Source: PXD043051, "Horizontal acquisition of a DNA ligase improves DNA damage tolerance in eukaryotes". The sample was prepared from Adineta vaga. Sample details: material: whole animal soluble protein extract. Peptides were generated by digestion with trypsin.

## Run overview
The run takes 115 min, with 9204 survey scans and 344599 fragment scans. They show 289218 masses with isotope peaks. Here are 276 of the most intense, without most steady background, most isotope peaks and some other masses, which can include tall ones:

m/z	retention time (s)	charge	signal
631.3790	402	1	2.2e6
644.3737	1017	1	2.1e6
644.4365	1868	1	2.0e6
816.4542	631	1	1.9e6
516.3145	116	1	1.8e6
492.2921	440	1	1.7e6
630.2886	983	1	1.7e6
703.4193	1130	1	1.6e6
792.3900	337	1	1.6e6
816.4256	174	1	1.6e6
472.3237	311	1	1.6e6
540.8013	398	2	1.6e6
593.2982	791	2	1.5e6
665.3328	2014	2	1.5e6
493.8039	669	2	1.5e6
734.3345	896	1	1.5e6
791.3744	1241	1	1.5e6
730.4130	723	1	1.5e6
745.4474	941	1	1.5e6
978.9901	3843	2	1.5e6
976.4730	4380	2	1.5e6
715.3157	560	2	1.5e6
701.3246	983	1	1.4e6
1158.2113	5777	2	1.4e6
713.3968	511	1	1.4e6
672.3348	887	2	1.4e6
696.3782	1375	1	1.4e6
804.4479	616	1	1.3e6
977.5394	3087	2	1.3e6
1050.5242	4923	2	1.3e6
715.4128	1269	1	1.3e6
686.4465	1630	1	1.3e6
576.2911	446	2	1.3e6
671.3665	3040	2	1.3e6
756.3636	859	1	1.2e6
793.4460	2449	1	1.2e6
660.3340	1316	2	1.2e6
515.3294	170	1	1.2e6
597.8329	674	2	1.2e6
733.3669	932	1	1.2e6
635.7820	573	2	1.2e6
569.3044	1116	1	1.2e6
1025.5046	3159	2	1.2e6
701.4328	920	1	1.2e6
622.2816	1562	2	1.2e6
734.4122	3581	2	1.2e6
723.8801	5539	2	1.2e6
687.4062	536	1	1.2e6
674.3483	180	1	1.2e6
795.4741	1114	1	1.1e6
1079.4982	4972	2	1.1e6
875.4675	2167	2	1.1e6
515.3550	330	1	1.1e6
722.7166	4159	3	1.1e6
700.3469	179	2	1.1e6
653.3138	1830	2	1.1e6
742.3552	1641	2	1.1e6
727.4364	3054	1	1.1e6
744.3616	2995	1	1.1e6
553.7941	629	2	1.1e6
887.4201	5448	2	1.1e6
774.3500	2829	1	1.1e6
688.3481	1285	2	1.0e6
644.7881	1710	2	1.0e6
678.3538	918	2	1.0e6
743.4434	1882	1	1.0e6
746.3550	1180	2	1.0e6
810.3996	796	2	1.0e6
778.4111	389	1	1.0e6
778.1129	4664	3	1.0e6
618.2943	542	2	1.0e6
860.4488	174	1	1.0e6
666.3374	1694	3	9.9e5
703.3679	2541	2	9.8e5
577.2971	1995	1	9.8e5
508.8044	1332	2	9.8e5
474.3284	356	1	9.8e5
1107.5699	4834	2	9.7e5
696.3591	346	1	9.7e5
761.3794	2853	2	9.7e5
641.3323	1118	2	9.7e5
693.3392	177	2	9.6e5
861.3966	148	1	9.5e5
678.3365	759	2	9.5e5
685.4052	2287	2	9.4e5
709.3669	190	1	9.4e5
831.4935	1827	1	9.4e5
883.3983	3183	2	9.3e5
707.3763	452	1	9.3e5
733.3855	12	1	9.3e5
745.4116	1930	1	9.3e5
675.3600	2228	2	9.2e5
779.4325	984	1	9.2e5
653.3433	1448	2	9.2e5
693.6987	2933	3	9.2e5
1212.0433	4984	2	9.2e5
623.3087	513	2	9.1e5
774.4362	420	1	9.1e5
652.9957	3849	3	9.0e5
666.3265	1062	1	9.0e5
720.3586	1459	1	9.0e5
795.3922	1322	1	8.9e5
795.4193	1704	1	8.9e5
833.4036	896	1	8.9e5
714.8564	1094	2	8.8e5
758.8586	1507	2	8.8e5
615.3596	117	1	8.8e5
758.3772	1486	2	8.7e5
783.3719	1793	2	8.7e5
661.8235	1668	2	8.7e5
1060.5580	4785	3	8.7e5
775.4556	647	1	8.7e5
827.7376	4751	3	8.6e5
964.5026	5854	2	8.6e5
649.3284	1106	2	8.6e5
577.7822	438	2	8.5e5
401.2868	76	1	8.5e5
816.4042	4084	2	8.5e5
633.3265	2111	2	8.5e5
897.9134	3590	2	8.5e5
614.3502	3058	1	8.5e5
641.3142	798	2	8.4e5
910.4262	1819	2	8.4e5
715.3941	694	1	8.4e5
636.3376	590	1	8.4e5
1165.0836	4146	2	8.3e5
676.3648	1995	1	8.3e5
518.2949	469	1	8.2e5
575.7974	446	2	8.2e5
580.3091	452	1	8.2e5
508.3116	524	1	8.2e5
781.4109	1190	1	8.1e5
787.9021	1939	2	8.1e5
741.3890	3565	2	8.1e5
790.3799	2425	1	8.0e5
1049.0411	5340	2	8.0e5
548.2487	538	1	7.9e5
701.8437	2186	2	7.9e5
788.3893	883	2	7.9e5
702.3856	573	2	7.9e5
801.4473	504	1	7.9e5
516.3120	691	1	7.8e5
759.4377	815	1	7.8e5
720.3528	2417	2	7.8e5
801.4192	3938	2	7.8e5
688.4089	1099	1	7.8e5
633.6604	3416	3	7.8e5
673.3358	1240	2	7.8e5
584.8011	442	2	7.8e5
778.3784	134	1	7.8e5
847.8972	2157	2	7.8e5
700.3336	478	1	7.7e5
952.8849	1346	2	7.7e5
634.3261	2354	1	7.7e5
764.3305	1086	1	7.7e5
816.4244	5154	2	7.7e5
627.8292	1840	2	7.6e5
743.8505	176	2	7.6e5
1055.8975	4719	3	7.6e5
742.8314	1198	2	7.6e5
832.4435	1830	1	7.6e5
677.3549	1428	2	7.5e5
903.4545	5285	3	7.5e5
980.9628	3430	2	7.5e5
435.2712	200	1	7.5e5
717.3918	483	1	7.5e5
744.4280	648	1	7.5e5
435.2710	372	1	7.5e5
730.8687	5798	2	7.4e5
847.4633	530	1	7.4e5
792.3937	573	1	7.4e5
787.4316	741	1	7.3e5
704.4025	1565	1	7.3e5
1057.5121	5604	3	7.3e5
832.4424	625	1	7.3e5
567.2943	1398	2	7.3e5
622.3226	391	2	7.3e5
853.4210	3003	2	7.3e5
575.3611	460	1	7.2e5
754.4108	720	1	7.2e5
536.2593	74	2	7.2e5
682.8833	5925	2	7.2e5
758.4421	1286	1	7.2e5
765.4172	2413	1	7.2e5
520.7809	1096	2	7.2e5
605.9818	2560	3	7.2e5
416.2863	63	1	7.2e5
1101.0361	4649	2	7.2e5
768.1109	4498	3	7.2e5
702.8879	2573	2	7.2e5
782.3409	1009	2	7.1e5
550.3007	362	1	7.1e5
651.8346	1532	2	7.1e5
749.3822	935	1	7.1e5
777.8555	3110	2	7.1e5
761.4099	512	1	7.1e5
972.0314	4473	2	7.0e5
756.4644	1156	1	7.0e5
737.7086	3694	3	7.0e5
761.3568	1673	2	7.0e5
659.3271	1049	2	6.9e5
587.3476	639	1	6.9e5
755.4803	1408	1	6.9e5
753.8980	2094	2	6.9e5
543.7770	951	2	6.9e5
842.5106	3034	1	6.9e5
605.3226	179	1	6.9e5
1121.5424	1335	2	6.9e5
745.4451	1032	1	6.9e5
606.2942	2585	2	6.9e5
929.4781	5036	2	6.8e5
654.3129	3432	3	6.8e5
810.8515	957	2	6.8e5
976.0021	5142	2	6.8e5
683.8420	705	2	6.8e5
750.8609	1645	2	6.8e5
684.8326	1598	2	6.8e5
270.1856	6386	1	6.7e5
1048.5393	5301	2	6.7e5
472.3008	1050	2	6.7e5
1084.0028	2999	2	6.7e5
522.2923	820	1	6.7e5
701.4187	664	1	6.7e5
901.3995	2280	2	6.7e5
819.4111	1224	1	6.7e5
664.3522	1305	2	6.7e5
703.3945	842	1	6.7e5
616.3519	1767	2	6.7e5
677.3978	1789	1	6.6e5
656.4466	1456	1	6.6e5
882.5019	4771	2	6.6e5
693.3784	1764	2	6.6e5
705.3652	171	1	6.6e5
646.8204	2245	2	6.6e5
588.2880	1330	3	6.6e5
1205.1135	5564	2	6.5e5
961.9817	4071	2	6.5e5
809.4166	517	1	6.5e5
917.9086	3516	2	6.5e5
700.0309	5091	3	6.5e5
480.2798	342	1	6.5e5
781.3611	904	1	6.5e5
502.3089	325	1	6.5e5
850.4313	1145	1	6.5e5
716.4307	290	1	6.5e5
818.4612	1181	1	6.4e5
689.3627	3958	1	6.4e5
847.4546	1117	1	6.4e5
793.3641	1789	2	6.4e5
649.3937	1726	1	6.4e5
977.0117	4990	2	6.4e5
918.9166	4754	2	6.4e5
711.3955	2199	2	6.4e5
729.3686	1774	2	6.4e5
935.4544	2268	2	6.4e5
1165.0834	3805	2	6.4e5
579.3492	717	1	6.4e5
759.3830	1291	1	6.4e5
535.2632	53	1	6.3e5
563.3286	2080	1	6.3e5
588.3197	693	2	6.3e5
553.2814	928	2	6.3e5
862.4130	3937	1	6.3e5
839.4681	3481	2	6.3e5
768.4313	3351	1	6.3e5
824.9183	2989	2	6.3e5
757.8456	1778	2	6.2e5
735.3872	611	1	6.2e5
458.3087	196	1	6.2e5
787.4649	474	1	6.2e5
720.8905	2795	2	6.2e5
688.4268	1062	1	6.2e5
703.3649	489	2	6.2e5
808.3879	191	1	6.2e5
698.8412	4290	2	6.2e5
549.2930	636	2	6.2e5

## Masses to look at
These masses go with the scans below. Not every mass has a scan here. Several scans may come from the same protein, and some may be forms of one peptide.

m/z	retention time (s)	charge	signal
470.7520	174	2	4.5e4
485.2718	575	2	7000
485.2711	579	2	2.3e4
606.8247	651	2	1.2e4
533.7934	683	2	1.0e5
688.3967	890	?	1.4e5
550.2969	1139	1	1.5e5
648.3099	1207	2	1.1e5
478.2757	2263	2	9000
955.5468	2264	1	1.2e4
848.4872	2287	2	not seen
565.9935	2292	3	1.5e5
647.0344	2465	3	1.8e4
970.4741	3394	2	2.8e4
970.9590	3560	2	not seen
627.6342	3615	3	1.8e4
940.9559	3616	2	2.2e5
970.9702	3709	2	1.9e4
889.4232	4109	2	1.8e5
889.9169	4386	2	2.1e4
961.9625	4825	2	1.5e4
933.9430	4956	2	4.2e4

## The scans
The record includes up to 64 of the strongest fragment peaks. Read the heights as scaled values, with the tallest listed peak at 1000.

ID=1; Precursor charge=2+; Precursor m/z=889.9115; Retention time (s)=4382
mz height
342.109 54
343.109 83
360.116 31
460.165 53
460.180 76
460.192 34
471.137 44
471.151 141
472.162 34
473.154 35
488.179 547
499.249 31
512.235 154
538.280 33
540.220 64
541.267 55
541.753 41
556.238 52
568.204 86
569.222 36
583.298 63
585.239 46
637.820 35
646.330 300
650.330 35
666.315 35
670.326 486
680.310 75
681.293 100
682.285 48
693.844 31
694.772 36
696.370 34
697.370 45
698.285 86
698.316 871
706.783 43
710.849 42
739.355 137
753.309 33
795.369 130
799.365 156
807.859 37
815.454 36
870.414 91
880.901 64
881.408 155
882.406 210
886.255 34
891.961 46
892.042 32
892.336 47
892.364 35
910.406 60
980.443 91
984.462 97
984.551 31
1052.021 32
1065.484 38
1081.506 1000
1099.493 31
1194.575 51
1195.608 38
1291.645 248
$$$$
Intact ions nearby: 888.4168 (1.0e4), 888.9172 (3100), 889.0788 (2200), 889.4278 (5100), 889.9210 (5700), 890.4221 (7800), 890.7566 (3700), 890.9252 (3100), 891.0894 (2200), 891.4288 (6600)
Peak assignments: 583.30 is y5, 670.33 is y6 +S, 799.37 is y7 +E, 870.41 is y8 +A, 984.46 is y9 +N, 1081.51 is y10 +P, 541.27 is y10(2+), 1194.58 is y11 +I, 1291.65 is y12 +P, 646.33 is y12(2+), 710.85 is y13(2+) +E, 739.36 is y14(2+) +G, 488.18 is b4, 585.24 is b5 +P, 698.32 is b6 +I, 795.37 is b7 +P, 980.44 is b9 +NA, 637.82 is y12-NH3(2+), 342.11 is b3-NH3, 471.15 is b4-NH3, 568.20 is b5-NH3, 680.31 is b6-H2O, 681.29 is b6-NH3, 460.18 is a4, 880.90 is prec-H2O(2+), 881.41 is prec-NH3(2+), 556.24 is internal PNAESG
Putative peptide: WN(+0.98)GEPIPNAESGFFGR [95%]
From: Uncharacterized protein (XAT740_LOCUS37995, A0A815R3X8, Adineta ricciae)

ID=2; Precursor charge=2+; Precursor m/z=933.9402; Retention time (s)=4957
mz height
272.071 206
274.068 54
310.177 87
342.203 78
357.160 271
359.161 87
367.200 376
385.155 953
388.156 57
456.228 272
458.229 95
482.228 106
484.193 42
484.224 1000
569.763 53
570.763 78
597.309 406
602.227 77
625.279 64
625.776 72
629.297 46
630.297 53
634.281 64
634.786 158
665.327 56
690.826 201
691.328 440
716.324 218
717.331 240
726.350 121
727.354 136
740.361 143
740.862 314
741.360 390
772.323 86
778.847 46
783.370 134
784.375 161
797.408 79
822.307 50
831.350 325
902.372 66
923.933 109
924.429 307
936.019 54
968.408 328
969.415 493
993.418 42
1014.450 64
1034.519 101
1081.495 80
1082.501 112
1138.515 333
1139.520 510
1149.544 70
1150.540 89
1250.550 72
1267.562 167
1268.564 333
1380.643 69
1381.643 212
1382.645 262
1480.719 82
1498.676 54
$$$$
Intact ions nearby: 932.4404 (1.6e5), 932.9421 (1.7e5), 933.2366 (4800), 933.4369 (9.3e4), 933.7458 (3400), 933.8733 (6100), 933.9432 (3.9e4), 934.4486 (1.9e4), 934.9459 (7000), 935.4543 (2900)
Peak assignments: 310.18 is y2 +YK, 367.20 is y3 +G, 482.23 is y4 +D, 629.30 is y5 +F, 716.32 is y6 +S, 831.35 is y7 +D, 968.41 is y8 +H, 1081.50 is y9 +L, 1138.52 is y10 +G, 569.76 is y10(2+), 1267.56 is y11 +E, 634.28 is y11(2+), 1380.64 is y12 +L, 690.83 is y12(2+), 740.36 is y13(2+) +V, 1250.55 is y11-NH3, 625.28 is y11-H2O(2+), 625.78 is y11-NH3(2+), 272.07 is b2-NH3, 342.20 is internal VLE
Putative peptide: C(+57.02)QVVLEGLHDSFDGYK [99%]
From: DUF2383 domain-containing protein (XAT740_LOCUS6445, A0A813X3M3, Adineta ricciae)

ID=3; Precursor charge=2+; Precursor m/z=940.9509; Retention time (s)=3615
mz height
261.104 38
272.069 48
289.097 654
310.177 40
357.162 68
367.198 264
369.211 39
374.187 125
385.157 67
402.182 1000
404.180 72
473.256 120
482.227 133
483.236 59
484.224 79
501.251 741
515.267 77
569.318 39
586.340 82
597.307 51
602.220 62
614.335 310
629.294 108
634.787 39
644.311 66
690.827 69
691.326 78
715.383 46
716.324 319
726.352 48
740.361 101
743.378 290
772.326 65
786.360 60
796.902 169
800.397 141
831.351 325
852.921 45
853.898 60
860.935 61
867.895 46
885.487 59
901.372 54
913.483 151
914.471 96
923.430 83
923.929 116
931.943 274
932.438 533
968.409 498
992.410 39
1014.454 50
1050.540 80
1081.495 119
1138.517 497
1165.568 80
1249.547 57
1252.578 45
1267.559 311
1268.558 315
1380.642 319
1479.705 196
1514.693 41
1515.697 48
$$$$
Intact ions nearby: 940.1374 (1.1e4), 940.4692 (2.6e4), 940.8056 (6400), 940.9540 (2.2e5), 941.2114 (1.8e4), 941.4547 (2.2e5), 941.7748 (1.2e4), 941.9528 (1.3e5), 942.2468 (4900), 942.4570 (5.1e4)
Compared with scan 2, this peptide measures about 14.02 Da heavier. Recurring here: scan 2's y7, y8, y9, y10, y11, y12, y12(2+) and y13(2+).
Peak assignments: 310.18 is y2 +YK, 367.20 is y3 +G, 482.23 is y4 +D, 629.29 is y5 +F, 716.32 is y6 +S, 831.35 is y7 +D, 968.41 is y8 +H, 1081.50 is y9 +L, 1138.52 is y10 +G, 1267.56 is y11 +E, 1380.64 is y12 +L, 690.83 is y12(2+), 1479.71 is y13 +V, 740.36 is y13(2+), 402.18 is b3 +C(+71.04)QV, 501.25 is b4 +V, 614.34 is b5 +L, 743.38 is b6 +E, 800.40 is b7 +G, 913.48 is b8 +L, 1050.54 is b9 +H, 1165.57 is b10 +D, 1514.69 is b13 +SFD, 786.36 is b14(2+) +G, 867.90 is b15(2+) +Y, 1249.55 is y11-H2O, 385.16 is b3-NH3, 483.24 is b4-H2O, 484.22 is b4-NH3, 597.31 is b5-NH3, 726.35 is b6-NH3, 691.33 is b12-H2O(2+), 374.19 is a3, 473.26 is a4, 586.34 is a5, 715.38 is a6, 885.49 is a8, 931.94 is prec-H2O(2+), 932.44 is prec-NH3(2+), 1268.56 is y11+i, 1515.70 is b13+i
Putative peptide: C(+71.04)QVVLEGLHDSFDGYK [70%]
From: DUF2383 domain-containing protein (XAT740_LOCUS6445, A0A813X3M3, Adineta ricciae), if the peptide is right

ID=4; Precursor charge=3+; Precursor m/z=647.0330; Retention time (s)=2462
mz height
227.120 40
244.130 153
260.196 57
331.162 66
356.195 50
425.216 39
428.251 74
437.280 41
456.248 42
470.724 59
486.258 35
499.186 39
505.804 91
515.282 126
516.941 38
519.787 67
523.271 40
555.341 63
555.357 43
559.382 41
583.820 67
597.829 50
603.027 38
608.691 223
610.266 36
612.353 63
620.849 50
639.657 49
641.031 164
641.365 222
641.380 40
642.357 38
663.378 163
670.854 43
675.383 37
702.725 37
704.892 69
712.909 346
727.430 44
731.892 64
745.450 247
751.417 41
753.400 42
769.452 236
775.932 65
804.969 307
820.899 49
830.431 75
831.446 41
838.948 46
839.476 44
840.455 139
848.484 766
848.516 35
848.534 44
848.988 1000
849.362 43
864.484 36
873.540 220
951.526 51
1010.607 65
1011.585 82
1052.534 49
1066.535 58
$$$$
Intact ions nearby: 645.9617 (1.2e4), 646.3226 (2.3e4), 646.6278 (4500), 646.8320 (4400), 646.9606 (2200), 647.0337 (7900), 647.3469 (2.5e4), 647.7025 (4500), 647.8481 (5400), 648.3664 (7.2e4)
Peak assignments: -
Putative peptide: unassigned

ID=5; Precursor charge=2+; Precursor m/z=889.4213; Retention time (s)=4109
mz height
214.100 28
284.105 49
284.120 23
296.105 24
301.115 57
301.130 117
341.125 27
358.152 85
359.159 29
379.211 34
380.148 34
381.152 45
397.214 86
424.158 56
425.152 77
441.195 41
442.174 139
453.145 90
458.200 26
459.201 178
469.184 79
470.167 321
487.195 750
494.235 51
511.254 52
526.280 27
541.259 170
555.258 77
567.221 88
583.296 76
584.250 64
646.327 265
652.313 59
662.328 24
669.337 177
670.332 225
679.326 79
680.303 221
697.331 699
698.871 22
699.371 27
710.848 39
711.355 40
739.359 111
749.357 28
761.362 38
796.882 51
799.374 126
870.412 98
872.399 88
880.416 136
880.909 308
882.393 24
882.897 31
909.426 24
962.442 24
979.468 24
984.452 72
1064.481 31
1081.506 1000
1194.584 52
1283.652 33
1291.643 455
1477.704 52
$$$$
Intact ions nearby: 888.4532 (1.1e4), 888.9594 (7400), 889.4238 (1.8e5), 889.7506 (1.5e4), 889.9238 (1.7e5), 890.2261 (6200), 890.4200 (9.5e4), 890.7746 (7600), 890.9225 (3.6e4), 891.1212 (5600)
Relative to scan 1, this peptide measures about 0.98 Da lighter. Shared peaks include that scan's y9, y10, y10(2+), y11, y12, y12(2+), y13(2+) and y14(2+). Shifted by that mass: that scan's b4 to 487.20, b5 to 584.25, b6 to 697.33, b9 to 979.47.
Peak assignments: 379.21 is y3 +FGR, 526.28 is y4 +F, 583.30 is y5 +G, 670.33 is y6 +S, 799.37 is y7 +E, 870.41 is y8 +A, 984.45 is y9 +N, 1081.51 is y10 +P, 541.26 is y10(2+), 1194.58 is y11 +I, 1291.64 is y12 +P, 646.33 is y12(2+), 710.85 is y13(2+) +E, 1477.70 is y14 +G, 739.36 is y14(2+), 301.13 is b2 +WN, 358.15 is b3 +G, 487.20 is b4 +E, 584.25 is b5 +P, 697.33 is b6 +I, 979.47 is b9 +PNA, 1064.48 is y10-NH3, 284.11 is b2-NH3, 341.13 is b3-NH3, 469.18 is b4-H2O, 470.17 is b4-NH3, 567.22 is b5-NH3, 679.33 is b6-H2O, 680.30 is b6-NH3, 962.44 is b9-NH3, 459.20 is a4, 669.34 is a6, 880.42 is prec-H2O(2+), 880.91 is prec-NH3(2+), 301.12 is internal NGE, 711.36 is y13(2+)+i
Putative peptide: WNGEPIPNAESGFFGR [99%]
From: Uncharacterized protein (XAT740_LOCUS37995, A0A815R3X8, Adineta ricciae)

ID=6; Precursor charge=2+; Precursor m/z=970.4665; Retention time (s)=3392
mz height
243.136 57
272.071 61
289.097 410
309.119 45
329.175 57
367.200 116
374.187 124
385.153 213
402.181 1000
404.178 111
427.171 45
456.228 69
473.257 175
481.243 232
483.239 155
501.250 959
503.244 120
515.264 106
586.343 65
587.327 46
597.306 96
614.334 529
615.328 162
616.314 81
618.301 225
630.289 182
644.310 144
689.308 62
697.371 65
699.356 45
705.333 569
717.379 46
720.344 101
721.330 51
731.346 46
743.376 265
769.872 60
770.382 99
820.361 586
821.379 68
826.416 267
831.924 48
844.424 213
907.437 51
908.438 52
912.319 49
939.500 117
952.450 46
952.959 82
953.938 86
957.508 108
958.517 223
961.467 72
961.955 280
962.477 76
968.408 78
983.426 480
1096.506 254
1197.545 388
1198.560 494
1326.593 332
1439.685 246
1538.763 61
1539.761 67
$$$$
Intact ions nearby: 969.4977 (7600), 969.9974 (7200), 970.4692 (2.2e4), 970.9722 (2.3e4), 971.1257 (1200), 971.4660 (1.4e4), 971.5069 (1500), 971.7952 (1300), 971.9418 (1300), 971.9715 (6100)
Peak assignments: 367.20 is y3 +GYK, 481.24 is y4 +N, 618.30 is y5 +H, 705.33 is y6 +S, 820.36 is y7 +D, 983.43 is y8 +Y, 1096.51 is y9 +L, 1197.55 is y10 +T, 1326.59 is y11 +E, 1439.69 is y12 +L, 720.34 is y12(2+), 1538.76 is y13 +V, 769.87 is y13(2+), 826.42 is y14(2+) +L, 289.10 is b2 +C(+57.02)Q, 402.18 is b3 +L, 501.25 is b4 +V, 614.33 is b5 +L, 743.38 is b6 +E, 844.42 is b7 +T, 957.51 is b8 +L, 272.07 is b2-NH3, 385.15 is b3-NH3, 483.24 is b4-H2O, 597.31 is b5-NH3, 939.50 is b8-H2O, 374.19 is a3, 473.26 is a4, 586.34 is a5, 961.47 is prec-H2O(2+), 961.96 is prec-NH3(2+), 243.14 is internal LE, 1539.76 is y13+i
Putative peptide: C(+57.02)QLVLETLYDSHNGYK [99%]
From: a variant or close relative of DUF2383 domain-containing protein (XAT740_LOCUS6445, A0A813X3M3, Adineta ricciae)

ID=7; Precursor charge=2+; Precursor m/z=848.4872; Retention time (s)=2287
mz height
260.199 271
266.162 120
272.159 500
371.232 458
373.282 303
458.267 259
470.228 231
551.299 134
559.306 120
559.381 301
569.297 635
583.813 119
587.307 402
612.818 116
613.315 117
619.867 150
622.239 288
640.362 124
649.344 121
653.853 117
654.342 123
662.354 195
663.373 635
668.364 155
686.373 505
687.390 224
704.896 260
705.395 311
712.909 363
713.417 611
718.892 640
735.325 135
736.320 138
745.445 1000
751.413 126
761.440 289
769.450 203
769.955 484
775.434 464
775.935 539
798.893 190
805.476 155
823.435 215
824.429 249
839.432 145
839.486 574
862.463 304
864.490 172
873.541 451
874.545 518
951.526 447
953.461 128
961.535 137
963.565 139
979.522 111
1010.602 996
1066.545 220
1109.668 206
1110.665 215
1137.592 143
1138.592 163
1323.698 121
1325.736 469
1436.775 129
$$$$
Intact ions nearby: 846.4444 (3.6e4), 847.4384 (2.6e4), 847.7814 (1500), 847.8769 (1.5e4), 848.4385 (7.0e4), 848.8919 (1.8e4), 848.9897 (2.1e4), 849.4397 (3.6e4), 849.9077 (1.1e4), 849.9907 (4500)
Peak assignments: -
Putative peptide: unidentified

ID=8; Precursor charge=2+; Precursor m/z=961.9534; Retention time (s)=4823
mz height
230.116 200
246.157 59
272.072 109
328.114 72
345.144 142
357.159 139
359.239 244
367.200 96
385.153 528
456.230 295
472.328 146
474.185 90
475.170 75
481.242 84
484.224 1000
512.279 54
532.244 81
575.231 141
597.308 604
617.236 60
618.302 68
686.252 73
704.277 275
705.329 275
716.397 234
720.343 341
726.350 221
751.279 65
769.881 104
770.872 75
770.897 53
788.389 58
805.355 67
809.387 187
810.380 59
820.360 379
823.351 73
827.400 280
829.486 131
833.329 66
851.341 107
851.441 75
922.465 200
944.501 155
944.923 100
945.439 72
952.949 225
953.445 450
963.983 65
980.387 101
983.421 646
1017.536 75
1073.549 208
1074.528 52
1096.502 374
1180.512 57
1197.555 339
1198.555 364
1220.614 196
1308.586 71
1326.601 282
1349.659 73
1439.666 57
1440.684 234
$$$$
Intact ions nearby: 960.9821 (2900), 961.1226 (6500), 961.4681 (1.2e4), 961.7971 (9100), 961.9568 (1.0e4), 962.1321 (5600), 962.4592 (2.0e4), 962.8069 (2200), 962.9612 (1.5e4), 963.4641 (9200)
Compared with scan 6, the neutral mass is about 17.03 Da lighter. Shared peaks include that scan's y7, y8, y9, y10, y11, y12, y12(2+) and y13(2+). Shifted by that mass: that scan's b2 to 272.07, b3 to 385.15, b4 to 484.22, b5 to 597.31, b6 to 726.35.
Peak assignments: 367.20 is y3 +GYK, 481.24 is y4 +N, 618.30 is y5 +H, 705.33 is y6 +S, 820.36 is y7 +D, 983.42 is y8 +Y, 1096.50 is y9 +L, 1197.56 is y10 +T, 1326.60 is y11 +E, 1439.67 is y12 +L, 720.34 is y12(2+), 769.88 is y13(2+) +V, 272.07 is b2 +C(+57.02)Q(-17.03), 385.15 is b3 +L, 484.22 is b4 +V, 597.31 is b5 +L, 726.35 is b6 +E, 827.40 is b7 +T, 1308.59 is y11-H2O, 809.39 is b7-H2O, 810.38 is b7-NH3, 922.47 is b8-H2O, 357.16 is a3, 456.23 is a4, 952.95 is prec-H2O(2+), 953.45 is prec-NH3(2+), 1198.56 is y10+i
Putative peptide: C(+57.02)Q(-17.03)LVLETLYDSHNGYK [75%]
From: a variant or close relative of DUF2383 domain-containing protein (XAT740_LOCUS6445, A0A813X3M3, Adineta ricciae), if the peptide is right

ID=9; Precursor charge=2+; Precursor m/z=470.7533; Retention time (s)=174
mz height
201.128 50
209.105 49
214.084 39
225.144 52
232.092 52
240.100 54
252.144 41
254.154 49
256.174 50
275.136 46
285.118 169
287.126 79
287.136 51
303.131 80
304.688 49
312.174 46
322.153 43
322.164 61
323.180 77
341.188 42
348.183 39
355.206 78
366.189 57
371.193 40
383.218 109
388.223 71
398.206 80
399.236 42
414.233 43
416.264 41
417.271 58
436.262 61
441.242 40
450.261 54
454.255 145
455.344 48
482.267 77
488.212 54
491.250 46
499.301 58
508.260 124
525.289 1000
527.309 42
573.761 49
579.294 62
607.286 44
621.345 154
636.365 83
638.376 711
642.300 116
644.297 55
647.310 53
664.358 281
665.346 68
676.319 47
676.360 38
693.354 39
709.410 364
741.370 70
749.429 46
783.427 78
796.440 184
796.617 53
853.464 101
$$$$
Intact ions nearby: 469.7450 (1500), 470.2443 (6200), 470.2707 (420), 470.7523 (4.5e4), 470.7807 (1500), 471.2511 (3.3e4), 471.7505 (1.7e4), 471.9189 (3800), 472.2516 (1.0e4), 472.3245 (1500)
Peak assignments: 312.17 is y2 +HR, 383.22 is y3 +A, 454.26 is y4 +A, 525.29 is y5 +A, 638.38 is y6 +L, 709.41 is y7 +A, 355.21 is y7(2+), 796.44 is y8 +S, 853.46 is y9 +G, 232.09 is b3 +SGS, 303.13 is b4 +A, 366.19 is y3-NH3, 508.26 is y5-NH3, 621.35 is y6-NH3, 214.08 is b3-H2O, 285.12 is b4-H2O, 398.21 is b5-H2O, 275.14 is a4, 209.11 is internal AH
Putative peptide: SGSALAAAHR [65%] / SGSAIAAAHR [30%]
I/L variants: identical fragment masses.
From: DUF2383 domain-containing protein (XAT740_LOCUS6445, A0A813X3M3, Adineta ricciae)

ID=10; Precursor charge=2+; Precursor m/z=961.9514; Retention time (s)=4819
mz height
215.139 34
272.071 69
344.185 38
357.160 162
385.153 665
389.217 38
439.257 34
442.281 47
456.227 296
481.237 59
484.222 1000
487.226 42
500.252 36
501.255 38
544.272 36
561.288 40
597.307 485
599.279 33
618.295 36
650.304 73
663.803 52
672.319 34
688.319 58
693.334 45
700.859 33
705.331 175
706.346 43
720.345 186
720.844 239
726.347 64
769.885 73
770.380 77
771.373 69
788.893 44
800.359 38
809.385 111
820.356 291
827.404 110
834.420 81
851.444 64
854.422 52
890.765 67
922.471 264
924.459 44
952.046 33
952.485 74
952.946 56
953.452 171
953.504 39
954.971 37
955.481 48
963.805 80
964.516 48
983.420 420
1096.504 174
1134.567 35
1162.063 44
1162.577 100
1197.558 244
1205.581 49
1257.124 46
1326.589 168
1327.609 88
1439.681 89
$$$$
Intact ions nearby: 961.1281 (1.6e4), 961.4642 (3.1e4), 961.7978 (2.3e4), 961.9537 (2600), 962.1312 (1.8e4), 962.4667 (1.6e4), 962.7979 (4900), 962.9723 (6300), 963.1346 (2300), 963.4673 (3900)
Against scan 6, this peptide measures about 17.03 Da lighter. Recurring here: scan 6's y7, y8, y9, y10, y11, y12, y12(2+) and y13(2+). Moved by the same mass: that scan's b2 to 272.07, b3 to 385.15, b4 to 484.22, b5 to 597.31, b6 to 726.35.
Peak assignments: 481.24 is y4, 618.30 is y5 +H, 705.33 is y6 +S, 820.36 is y7 +D, 983.42 is y8 +Y, 1096.50 is y9 +L, 1197.56 is y10 +T, 599.28 is y10(2+), 1326.59 is y11 +E, 663.80 is y11(2+), 1439.68 is y12 +L, 720.35 is y12(2+), 769.89 is y13(2+) +V, 272.07 is b2 +C(+57.02)Q(-17.03), 385.15 is b3 +L, 484.22 is b4 +V, 597.31 is b5 +L, 726.35 is b6 +E, 827.40 is b7 +T, 809.39 is b7-H2O, 922.47 is b8-H2O, 357.16 is a3, 456.23 is a4, 952.95 is prec-H2O(2+), 215.14 is internal TL, 720.84 is y12(2+)+i, 770.38 is y13(2+)+i
Putative peptide: C(+57.02)Q(-17.03)LVLETLYDSHNGYK [75%]
From: a variant or close relative of DUF2383 domain-containing protein (XAT740_LOCUS6445, A0A813X3M3, Adineta ricciae), if the peptide is right

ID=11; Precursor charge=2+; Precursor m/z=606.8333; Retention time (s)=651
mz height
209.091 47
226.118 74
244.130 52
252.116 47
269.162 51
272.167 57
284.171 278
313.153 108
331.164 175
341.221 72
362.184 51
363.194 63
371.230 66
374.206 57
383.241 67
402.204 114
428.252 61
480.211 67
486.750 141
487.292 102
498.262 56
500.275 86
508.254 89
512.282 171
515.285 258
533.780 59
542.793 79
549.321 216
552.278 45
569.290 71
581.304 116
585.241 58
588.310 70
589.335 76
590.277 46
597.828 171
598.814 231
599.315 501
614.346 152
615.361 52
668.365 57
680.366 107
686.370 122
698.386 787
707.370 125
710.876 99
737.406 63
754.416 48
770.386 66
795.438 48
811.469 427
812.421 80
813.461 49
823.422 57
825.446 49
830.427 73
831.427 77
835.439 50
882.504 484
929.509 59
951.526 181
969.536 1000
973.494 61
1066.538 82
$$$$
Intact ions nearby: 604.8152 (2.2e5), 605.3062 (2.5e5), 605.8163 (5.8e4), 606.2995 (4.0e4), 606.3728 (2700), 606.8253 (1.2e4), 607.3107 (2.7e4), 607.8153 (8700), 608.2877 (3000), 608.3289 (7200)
Peak assignments: 284.17 is y2 +HK, 383.24 is y3 +V, 512.28 is y4 +E, 599.32 is y5 +S, 698.39 is y6 +V, 811.47 is y7 +I, 882.50 is y8 +A, 969.54 is y9 +S, 549.32 is y10(2+) +K, 244.13 is b2 +DK, 331.16 is b3 +S, 402.20 is b4 +A, 515.29 is b5 +I, 614.35 is b6 +V, 830.43 is b8 +SE, 533.78 is b10(2+) +VH, 581.30 is y5-H2O, 680.37 is y6-H2O, 951.53 is y9-H2O, 226.12 is b2-H2O, 313.15 is b3-H2O, 498.26 is b5-NH3, 812.42 is b8-H2O, 374.21 is a4, 487.29 is a5, 597.83 is prec-H2O(2+), 371.23 is internal SAIV, 831.43 is b8+i
Putative peptide: DKSAIVSEVHK [99%]
From: DUF2383 domain-containing protein (XAT740_LOCUS6445, A0A813X3M3, Adineta ricciae)

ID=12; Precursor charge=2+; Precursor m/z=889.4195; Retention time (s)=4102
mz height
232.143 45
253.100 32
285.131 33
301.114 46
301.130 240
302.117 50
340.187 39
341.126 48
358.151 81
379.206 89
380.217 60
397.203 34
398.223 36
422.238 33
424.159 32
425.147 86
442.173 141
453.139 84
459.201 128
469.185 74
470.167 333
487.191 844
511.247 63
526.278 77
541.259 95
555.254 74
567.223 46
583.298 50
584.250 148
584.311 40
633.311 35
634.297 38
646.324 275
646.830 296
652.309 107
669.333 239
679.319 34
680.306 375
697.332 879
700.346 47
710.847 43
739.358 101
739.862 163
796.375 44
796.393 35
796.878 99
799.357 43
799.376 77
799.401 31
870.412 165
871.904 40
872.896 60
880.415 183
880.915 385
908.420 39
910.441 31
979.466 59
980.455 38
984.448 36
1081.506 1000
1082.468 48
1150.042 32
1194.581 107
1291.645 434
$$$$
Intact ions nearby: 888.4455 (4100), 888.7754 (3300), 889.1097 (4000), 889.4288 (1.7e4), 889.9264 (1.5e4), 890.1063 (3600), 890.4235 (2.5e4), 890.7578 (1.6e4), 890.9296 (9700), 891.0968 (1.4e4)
The same precursor as scan 5 and at about the same time. Shared peaks include that scan's y9, y10, y10(2+), y11, y12, y12(2+), y13(2+) and y14(2+).
Peak assignments: 232.14 is y2 +GR, 379.21 is y3 +F, 526.28 is y4 +F, 583.30 is y5 +G, 799.38 is y7 +ES, 870.41 is y8 +A, 984.45 is y9 +N, 1081.51 is y10 +P, 541.26 is y10(2+), 1194.58 is y11 +I, 1291.65 is y12 +P, 646.32 is y12(2+), 710.85 is y13(2+) +E, 739.36 is y14(2+) +G, 796.38 is y15(2+) +N, 301.13 is b2 +WN, 358.15 is b3 +G, 487.19 is b4 +E, 584.25 is b5 +P, 697.33 is b6 +I, 908.42 is b8 +PN, 979.47 is b9 +A, 341.13 is b3-NH3, 469.19 is b4-H2O, 470.17 is b4-NH3, 567.22 is b5-NH3, 679.32 is b6-H2O, 680.31 is b6-NH3, 459.20 is a4, 669.33 is a6, 880.42 is prec-H2O(2+), 880.92 is prec-NH3(2+), 301.11 is internal NGE, 340.19 is internal EPI, 422.24 is internal PIPN, 646.83 is y12(2+)+i, 739.86 is y14(2+)+i
Putative peptide: WNGEPIPNAESGFFGR [99%]
From: Uncharacterized protein (XAT740_LOCUS37995, A0A815R3X8, Adineta ricciae)

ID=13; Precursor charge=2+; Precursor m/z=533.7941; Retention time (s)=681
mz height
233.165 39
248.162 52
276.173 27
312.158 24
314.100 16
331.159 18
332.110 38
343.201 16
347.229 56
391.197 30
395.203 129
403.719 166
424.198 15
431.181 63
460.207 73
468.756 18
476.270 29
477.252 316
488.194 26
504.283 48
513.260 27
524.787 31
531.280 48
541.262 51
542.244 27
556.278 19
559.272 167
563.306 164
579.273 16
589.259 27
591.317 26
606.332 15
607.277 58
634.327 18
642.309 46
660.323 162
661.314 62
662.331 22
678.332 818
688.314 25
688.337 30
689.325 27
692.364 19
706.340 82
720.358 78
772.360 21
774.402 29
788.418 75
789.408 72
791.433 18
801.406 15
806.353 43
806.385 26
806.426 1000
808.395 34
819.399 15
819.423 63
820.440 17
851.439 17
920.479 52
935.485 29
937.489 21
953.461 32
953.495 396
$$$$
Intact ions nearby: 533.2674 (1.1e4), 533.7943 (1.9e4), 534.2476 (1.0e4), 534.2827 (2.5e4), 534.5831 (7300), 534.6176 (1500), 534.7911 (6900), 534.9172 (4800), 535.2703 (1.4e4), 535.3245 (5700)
Peak assignments: 248.16 is y2 +TK, 347.23 is y3 +V, 476.27 is y4 +E, 563.31 is y5 +S, 678.33 is y6 +D, 806.43 is y7 +K, 403.72 is y7(2+), 953.50 is y8 +F, 477.25 is y8(2+), 504.28 is b4, 591.32 is b5 +S, 720.36 is b6 +E, 819.42 is b7 +V, 920.48 is b8 +T, 660.32 is y6-H2O, 661.31 is y6-NH3, 331.16 is y6-NH3(2+), 788.42 is y7-H2O, 789.41 is y7-NH3, 395.20 is y7-NH3(2+), 935.49 is y8-H2O, 801.41 is b7-H2O, 233.17 is a2, 692.36 is a6, 791.43 is a7, 524.79 is prec-H2O(2+), 276.17 is internal FK, 314.10 is internal DSE-H2O, 332.11 is internal DSE, 391.20 is internal FKD, 431.18 is internal DSEV, 460.21 is internal KDSE
Putative peptide: IFKDSEVTK [99%]
From: Uncharacterized protein (XAT740_LOCUS37995, A0A815R3X8, Adineta ricciae)

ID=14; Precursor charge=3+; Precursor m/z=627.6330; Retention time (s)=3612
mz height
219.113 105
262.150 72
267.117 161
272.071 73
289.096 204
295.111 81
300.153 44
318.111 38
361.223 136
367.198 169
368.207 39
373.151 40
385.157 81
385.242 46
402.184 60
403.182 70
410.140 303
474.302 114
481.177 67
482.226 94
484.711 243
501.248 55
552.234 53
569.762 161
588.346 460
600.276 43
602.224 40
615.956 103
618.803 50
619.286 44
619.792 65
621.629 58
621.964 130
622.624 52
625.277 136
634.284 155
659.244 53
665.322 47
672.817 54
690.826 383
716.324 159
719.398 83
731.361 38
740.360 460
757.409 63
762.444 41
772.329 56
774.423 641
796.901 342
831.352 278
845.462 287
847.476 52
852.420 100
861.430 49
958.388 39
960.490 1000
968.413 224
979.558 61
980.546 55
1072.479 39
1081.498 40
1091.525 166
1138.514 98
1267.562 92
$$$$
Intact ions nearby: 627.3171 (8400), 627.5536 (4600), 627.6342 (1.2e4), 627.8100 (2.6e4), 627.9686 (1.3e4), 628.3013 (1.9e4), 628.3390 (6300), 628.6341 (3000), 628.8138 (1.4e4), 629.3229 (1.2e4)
Relative to scan 2, this peptide measures about 14.01 Da heavier. The peaks in common include scan 2's y8, y9, y10, y10(2+), y11, y11(2+), y12(2+) and y13(2+).
Peak assignments: 367.20 is y3 +GYK, 482.23 is y4 +D, 716.32 is y6 +SF, 831.35 is y7 +D, 968.41 is y8 +H, 484.71 is y8(2+), 1081.50 is y9 +L, 1138.51 is y10 +G, 569.76 is y10(2+), 1267.56 is y11 +E, 634.28 is y11(2+), 690.83 is y12(2+) +L, 740.36 is y13(2+) +V, 402.18 is b3 +C(+71.04)QV, 501.25 is b4 +V, 625.28 is y11-H2O(2+), 731.36 is y13-H2O(2+), 385.16 is b3-NH3, 621.63 is prec-H2O(3+), 621.96 is prec-NH3(3+), 300.15 is internal LEG
Putative peptide: C(+71.04)QVVLEGLHDSFDGYK [70%]
From: DUF2383 domain-containing protein (XAT740_LOCUS6445, A0A813X3M3, Adineta ricciae), if the peptide is right

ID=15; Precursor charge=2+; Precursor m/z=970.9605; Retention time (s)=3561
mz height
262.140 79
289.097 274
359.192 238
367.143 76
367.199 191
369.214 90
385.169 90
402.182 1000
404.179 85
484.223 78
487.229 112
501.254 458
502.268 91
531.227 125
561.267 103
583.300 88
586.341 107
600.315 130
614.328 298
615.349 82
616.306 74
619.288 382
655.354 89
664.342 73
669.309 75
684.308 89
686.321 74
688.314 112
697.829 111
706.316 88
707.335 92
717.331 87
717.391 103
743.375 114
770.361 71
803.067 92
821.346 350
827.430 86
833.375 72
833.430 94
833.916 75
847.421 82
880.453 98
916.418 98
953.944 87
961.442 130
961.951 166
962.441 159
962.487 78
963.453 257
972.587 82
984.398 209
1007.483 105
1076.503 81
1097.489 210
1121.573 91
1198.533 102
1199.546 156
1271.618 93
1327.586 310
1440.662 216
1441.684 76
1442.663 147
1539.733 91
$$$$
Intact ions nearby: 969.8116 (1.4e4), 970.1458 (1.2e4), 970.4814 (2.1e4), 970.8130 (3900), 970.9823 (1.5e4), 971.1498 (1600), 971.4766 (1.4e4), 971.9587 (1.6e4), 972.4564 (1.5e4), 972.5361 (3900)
Relative to scan 6, the neutral mass is about 0.99 Da heavier. Shared peaks include scan 6's b2, b3, b4, b5, b6 and y3. Moved by the same mass: scan 6's y5 to 619.29, y6 to 706.32, y7 to 821.35, y8 to 984.40, y9 to 1097.49.
Peak assignments: 367.20 is y3 +GYK, 619.29 is y5 +HN(+0.98), 706.32 is y6 +S, 821.35 is y7 +D, 984.40 is y8 +Y, 1097.49 is y9 +L, 1198.53 is y10 +T, 1327.59 is y11 +E, 1440.66 is y12 +L, 1539.73 is y13 +V, 770.36 is y13(2+), 289.10 is b2 +C(+57.02)Q, 402.18 is b3 +L, 501.25 is b4 +V, 614.33 is b5 +L, 743.38 is b6 +E, 688.31 is y6-H2O, 484.22 is b4-NH3, 1441.68 is b12-H2O, 1442.66 is b12-NH3, 586.34 is a5, 961.95 is prec-H2O(2+), 962.44 is prec-NH3(2+)
Putative peptide: C(+57.02)QLVLETLYDSHN(+0.98)GYK [95%]
From: a variant or close relative of DUF2383 domain-containing protein (XAT740_LOCUS6445, A0A813X3M3, Adineta ricciae)

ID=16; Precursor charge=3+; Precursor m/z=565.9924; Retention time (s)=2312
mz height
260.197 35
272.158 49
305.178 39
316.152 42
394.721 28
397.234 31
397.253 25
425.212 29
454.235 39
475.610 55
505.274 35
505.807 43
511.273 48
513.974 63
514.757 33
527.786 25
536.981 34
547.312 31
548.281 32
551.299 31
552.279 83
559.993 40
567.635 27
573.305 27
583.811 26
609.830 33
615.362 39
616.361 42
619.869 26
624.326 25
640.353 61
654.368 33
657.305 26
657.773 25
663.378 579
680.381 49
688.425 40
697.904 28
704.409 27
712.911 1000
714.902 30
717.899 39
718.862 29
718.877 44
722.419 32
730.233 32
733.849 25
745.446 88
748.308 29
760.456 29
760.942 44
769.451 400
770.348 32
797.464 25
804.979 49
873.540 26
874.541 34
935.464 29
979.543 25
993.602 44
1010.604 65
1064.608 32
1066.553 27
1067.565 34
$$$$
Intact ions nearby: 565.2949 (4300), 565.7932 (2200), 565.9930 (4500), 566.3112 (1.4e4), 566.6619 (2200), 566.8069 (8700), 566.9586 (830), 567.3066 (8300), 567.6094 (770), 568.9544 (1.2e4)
Peak assignments: -
Putative peptide: not identified

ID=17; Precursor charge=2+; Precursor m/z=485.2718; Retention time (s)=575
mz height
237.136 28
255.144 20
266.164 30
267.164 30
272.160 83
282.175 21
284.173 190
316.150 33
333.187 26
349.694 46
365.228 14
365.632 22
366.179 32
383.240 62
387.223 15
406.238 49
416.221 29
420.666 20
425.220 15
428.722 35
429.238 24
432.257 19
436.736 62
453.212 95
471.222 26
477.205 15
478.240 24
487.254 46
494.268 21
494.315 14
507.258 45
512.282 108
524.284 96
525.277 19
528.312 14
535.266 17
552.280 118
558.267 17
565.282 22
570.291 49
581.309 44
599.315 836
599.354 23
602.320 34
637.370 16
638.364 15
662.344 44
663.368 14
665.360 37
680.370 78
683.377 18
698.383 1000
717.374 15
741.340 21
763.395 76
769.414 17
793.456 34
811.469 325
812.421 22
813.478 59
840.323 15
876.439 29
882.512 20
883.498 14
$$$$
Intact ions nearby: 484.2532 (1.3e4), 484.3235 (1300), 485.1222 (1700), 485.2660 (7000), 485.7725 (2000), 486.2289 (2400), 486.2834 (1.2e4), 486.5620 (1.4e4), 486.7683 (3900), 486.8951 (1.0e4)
Against scan 11, this peptide measures about 243.12 Da lighter. Shared peaks include scan 11's y2, y3, y4, y5, y6, y7 and y8. Shifted by that mass: that scan's b5 to 272.16 (b3 here).
Peak assignments: 284.17 is y2 +HK, 383.24 is y3 +V, 512.28 is y4 +E, 599.32 is y5 +S, 698.38 is y6 +V, 349.69 is y6(2+), 811.47 is y7 +I, 406.24 is y7(2+), 882.51 is y8 +A, 272.16 is b3 +SAI, 266.16 is y2-H2O, 365.23 is y3-H2O, 494.27 is y4-H2O, 581.31 is y5-H2O, 680.37 is y6-H2O, 793.46 is y7-H2O, 237.14 is internal VH, 316.15 is internal VSE, 366.18 is internal EVH, 429.24 is internal IVSE, 453.21 is internal SEVH
Putative peptide: SAIVSEVHK [99%]
From: DUF2383 domain-containing protein (XAT740_LOCUS6445, A0A813X3M3, Adineta ricciae)

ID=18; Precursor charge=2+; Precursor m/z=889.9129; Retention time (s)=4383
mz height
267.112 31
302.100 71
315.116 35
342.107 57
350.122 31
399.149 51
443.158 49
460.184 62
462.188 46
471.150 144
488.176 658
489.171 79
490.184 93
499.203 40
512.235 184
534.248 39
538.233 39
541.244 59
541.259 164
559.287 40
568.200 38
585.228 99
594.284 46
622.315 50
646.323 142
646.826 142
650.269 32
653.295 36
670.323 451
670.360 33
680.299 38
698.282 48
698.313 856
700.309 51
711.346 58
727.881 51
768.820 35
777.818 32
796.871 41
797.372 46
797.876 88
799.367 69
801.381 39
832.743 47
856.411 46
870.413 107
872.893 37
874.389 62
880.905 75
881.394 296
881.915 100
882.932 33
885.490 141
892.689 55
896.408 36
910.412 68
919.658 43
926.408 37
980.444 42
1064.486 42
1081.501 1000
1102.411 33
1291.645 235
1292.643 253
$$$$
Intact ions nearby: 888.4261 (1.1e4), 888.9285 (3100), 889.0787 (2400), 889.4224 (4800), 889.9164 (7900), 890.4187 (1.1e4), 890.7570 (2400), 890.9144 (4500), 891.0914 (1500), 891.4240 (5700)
The same precursor as scan 1 and at about the same time. Recurring here: that scan's b9, y6, y7, y8, y10, y10(2+), y12 and y12(2+).
Peak assignments: 670.32 is y6, 799.37 is y7 +E, 870.41 is y8 +A, 1081.50 is y10 +PN, 541.26 is y10(2+), 1291.65 is y12 +PI, 646.32 is y12(2+), 796.87 is y15(2+) +N(+0.98)GE, 488.18 is b4, 585.23 is b5 +P, 698.31 is b6 +I, 980.44 is b9 +PNA, 653.30 is y6-NH3, 1064.49 is y10-NH3, 342.11 is b3-NH3, 471.15 is b4-NH3, 568.20 is b5-NH3, 680.30 is b6-H2O, 460.18 is a4, 880.91 is prec-H2O(2+), 881.39 is prec-NH3(2+), 399.15 is internal N(+0.98)GEP, 622.32 is internal PIPNAE, 646.83 is y12(2+)+i, 797.37 is y15(2+)+i, 797.88 is y15(2+)+2i, 1292.64 is y12+i
Putative peptide: WN(+0.98)GEPIPNAESGFFGR [85%]
From: Uncharacterized protein (XAT740_LOCUS37995, A0A815R3X8, Adineta ricciae)

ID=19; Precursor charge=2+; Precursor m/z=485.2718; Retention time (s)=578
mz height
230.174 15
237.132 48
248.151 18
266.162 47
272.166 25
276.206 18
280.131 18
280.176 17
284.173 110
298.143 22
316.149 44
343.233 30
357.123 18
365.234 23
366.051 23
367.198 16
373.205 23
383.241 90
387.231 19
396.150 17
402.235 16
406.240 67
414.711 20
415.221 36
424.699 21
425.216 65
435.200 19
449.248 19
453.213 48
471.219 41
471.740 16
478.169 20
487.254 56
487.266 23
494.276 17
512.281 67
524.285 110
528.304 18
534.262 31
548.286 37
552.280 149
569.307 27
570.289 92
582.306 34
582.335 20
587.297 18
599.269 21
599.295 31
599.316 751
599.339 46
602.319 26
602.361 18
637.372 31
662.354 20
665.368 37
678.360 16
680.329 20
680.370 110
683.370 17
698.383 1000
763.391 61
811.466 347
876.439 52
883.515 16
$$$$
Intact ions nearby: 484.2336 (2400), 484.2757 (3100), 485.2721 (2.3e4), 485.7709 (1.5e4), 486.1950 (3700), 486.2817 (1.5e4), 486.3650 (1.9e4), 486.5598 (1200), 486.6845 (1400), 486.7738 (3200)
The same precursor as scan 17 and at about the same time. Shared peaks include scan 17's b3, y2, y3, y4, y5, y6, y7 and y7(2+).
Peak assignments: 284.17 is y2 +HK, 383.24 is y3 +V, 512.28 is y4 +E, 599.32 is y5 +S, 698.38 is y6 +V, 811.47 is y7 +I, 406.24 is y7(2+), 272.17 is b3 +SAI, 587.30 is b6 +VSE, 266.16 is y2-H2O, 494.28 is y4-H2O, 680.37 is y6-H2O, 316.15 is internal VSE, 415.22 is internal VSEV, 453.21 is internal SEVH
Putative peptide: SAIVSEVHK [99%]
From: DUF2383 domain-containing protein (XAT740_LOCUS6445, A0A813X3M3, Adineta ricciae)

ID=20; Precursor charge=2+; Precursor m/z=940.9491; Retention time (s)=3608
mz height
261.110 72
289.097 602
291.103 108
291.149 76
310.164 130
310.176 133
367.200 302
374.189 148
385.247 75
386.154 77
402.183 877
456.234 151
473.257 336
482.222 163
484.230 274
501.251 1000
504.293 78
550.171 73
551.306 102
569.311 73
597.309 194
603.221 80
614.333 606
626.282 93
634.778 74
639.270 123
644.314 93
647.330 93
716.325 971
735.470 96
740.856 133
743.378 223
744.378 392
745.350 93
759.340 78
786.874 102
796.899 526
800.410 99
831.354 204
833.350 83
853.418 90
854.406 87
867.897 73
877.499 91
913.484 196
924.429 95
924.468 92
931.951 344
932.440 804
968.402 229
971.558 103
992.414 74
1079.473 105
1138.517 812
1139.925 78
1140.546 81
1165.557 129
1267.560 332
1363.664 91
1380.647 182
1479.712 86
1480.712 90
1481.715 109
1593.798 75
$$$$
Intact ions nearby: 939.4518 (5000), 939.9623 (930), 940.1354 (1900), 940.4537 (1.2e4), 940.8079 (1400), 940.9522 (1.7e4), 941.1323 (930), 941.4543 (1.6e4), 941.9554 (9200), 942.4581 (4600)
Against scan 2, the neutral mass is about 14.02 Da heavier. The peaks in common include scan 2's y3, y4, y6, y7, y8, y10, y11 and y12.
Peak assignments: 310.18 is y2 +YK, 367.20 is y3 +G, 482.22 is y4 +D, 716.33 is y6 +SF, 831.35 is y7 +D, 968.40 is y8 +H, 1138.52 is y10 +GL, 1267.56 is y11 +E, 1380.65 is y12 +L, 1479.71 is y13 +V, 402.18 is b3 +C(+71.04)QV, 501.25 is b4 +V, 614.33 is b5 +L, 743.38 is b6 +E, 913.48 is b8 +GL, 1165.56 is b10 +HD, 867.90 is b15(2+), 597.31 is b5-NH3, 374.19 is a3, 473.26 is a4, 931.95 is prec-H2O(2+), 932.44 is prec-NH3(2+), 1480.71 is y13+i, 1481.72 is y13+2i
Putative peptide: C(+71.04)QVVLEGLHDSFDGYK [70%]
From: DUF2383 domain-containing protein (XAT740_LOCUS6445, A0A813X3M3, Adineta ricciae), if the peptide is right

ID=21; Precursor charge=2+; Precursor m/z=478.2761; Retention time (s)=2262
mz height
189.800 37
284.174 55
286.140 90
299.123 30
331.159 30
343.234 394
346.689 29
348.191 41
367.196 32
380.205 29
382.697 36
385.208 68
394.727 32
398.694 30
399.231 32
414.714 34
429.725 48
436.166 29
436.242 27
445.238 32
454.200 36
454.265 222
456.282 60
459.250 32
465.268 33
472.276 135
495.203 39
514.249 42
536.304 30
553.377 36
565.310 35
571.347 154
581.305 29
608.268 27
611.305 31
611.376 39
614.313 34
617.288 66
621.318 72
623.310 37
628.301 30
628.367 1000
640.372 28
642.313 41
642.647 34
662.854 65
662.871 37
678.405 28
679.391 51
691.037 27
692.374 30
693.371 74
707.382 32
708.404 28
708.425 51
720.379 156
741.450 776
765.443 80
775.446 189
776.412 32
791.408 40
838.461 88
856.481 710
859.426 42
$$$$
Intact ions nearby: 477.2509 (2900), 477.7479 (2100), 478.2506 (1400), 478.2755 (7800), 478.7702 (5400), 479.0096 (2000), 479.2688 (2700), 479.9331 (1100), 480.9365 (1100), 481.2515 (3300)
Peak assignments: 343.23 is y3 +PVK, 472.28 is y4 +E, 571.35 is y5 +V, 628.37 is y6 +G, 741.45 is y7 +L, 856.48 is y8 +D, 385.21 is b4, 454.27 is y4-H2O, 838.46 is y8-H2O, 367.20 is b4-H2O, 286.14 is internal DLG
Putative peptide: VDLGVEPVK [99%]
From: DUF2383 domain-containing protein (XAT740_LOCUS6445, A0A813X3M3, Adineta ricciae)

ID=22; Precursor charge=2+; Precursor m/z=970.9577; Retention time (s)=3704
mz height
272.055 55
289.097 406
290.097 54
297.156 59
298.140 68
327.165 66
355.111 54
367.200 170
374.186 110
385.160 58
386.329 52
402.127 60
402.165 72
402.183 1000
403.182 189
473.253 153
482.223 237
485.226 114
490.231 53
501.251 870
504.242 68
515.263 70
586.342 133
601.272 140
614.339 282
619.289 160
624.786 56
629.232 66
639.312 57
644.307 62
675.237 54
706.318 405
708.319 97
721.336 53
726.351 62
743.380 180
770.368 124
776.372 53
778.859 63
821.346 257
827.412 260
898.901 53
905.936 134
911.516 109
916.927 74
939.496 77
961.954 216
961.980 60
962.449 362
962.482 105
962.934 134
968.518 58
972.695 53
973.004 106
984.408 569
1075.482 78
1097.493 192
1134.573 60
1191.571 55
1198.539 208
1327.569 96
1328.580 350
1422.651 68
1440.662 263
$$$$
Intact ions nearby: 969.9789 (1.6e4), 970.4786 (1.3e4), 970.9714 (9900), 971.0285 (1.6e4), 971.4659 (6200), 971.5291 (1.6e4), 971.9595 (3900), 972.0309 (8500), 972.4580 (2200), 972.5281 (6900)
The same precursor as scan 15, but 2 min later. Recurring here: scan 15's y6, y7, y8, y9, y10, y11, y12 and y13(2+).
Peak assignments: 367.20 is y3 +GYK, 482.22 is y4 +N(+0.98), 619.29 is y5 +H, 706.32 is y6 +S, 821.35 is y7 +D, 984.41 is y8 +Y, 1097.49 is y9 +L, 1198.54 is y10 +T, 1327.57 is y11 +E, 1440.66 is y12 +L, 770.37 is y13(2+) +V, 289.10 is b2 +C(+57.02)Q, 402.18 is b3 +L, 501.25 is b4 +V, 614.34 is b5 +L, 743.38 is b6 +E, 1422.65 is y12-H2O, 385.16 is b3-NH3, 726.35 is b6-NH3, 827.41 is b7-NH3, 939.50 is b8-H2O, 721.34 is b12-H2O(2+), 778.86 is b13-H2O(2+), 374.19 is a3, 473.25 is a4, 586.34 is a5, 961.95 is prec-H2O(2+), 962.45 is prec-NH3(2+)
Putative peptide: C(+57.02)QLVLETLYDSHN(+0.98)GYK [99%]
From: a variant or close relative of DUF2383 domain-containing protein (XAT740_LOCUS6445, A0A813X3M3, Adineta ricciae)

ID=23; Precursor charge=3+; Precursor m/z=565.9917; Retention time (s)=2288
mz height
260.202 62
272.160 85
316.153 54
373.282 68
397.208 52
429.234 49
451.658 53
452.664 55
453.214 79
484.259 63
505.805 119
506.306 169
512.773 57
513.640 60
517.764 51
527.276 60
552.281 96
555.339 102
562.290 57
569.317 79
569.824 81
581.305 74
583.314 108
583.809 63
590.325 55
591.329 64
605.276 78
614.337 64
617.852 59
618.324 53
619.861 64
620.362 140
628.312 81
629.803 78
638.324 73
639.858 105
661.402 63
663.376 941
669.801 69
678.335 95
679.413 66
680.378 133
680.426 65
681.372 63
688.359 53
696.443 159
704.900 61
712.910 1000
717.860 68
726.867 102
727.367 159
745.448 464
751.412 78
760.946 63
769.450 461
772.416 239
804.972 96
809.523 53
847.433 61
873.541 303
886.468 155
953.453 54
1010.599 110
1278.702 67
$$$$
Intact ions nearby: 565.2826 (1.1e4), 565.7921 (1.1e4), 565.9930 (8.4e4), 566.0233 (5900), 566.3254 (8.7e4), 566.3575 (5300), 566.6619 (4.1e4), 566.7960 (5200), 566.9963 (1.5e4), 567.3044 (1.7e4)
Peak assignments: -
Putative peptide: unassigned

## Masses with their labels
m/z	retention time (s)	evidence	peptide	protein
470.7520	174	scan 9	SGSALAAAHR (I or L uncertain)	DUF2383 domain-containing protein (A0A813X3M3)
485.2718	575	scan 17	SAIVSEVHK	DUF2383 domain-containing protein (A0A813X3M3)
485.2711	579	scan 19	SAIVSEVHK	DUF2383 domain-containing protein (A0A813X3M3)
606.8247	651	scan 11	DKSAIVSEVHK	DUF2383 domain-containing protein (A0A813X3M3)
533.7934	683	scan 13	IFKDSEVTK	Uncharacterized protein (A0A815R3X8)
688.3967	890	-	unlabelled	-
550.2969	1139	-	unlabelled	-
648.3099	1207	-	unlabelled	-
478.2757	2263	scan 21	VDLGVEPVK	DUF2383 domain-containing protein (A0A813X3M3)
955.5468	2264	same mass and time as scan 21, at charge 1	VDLGVEPVK	DUF2383 domain-containing protein (A0A813X3M3)
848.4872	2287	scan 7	unlabelled	-
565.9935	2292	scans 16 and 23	unlabelled	-
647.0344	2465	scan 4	unlabelled	-
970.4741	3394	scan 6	C(+57.02)QLVLETLYDSHNGYK	a variant or close relative of DUF2383 domain-containing protein (A0A813X3M3)
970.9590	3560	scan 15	C(+57.02)QLVLETLYDSHN(+0.98)GYK	a variant or close relative of DUF2383 domain-containing protein (A0A813X3M3)
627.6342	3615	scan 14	C(+71.04)QVVLEGLHDSFDGYK (uncertain)	DUF2383 domain-containing protein (A0A813X3M3), if the peptide is right
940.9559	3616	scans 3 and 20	C(+71.04)QVVLEGLHDSFDGYK (uncertain)	DUF2383 domain-containing protein (A0A813X3M3), if the peptide is right
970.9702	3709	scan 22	C(+57.02)QLVLETLYDSHN(+0.98)GYK	a variant or close relative of DUF2383 domain-containing protein (A0A813X3M3)
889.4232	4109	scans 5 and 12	WNGEPIPNAESGFFGR	Uncharacterized protein (A0A815R3X8)
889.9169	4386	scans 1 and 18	WN(+0.98)GEPIPNAESGFFGR	Uncharacterized protein (A0A815R3X8)
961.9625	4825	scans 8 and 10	C(+57.02)Q(-17.03)LVLETLYDSHNGYK (uncertain)	a variant or close relative of DUF2383 domain-containing protein (A0A813X3M3), if the peptide is right
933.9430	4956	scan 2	C(+57.02)QVVLEGLHDSFDGYK	DUF2383 domain-containing protein (A0A813X3M3)

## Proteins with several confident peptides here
- Scans 1, 5, 12, 13 and 18: 2 peptides of Uncharacterized protein (XAT740_LOCUS37995, A0A815R3X8, Adineta ricciae). These scans cover residues 106-114 and 164-179 of its 205 residues.
- Scans 2, 6, 9, 11, 15, 17, 19, 21 and 22: 6 peptides of DUF2383 domain-containing protein (XAT740_LOCUS6445, A0A813X3M3, Adineta ricciae) or of its close relatives. Scans 3, 8, 10, 14 and 20 may belong here too.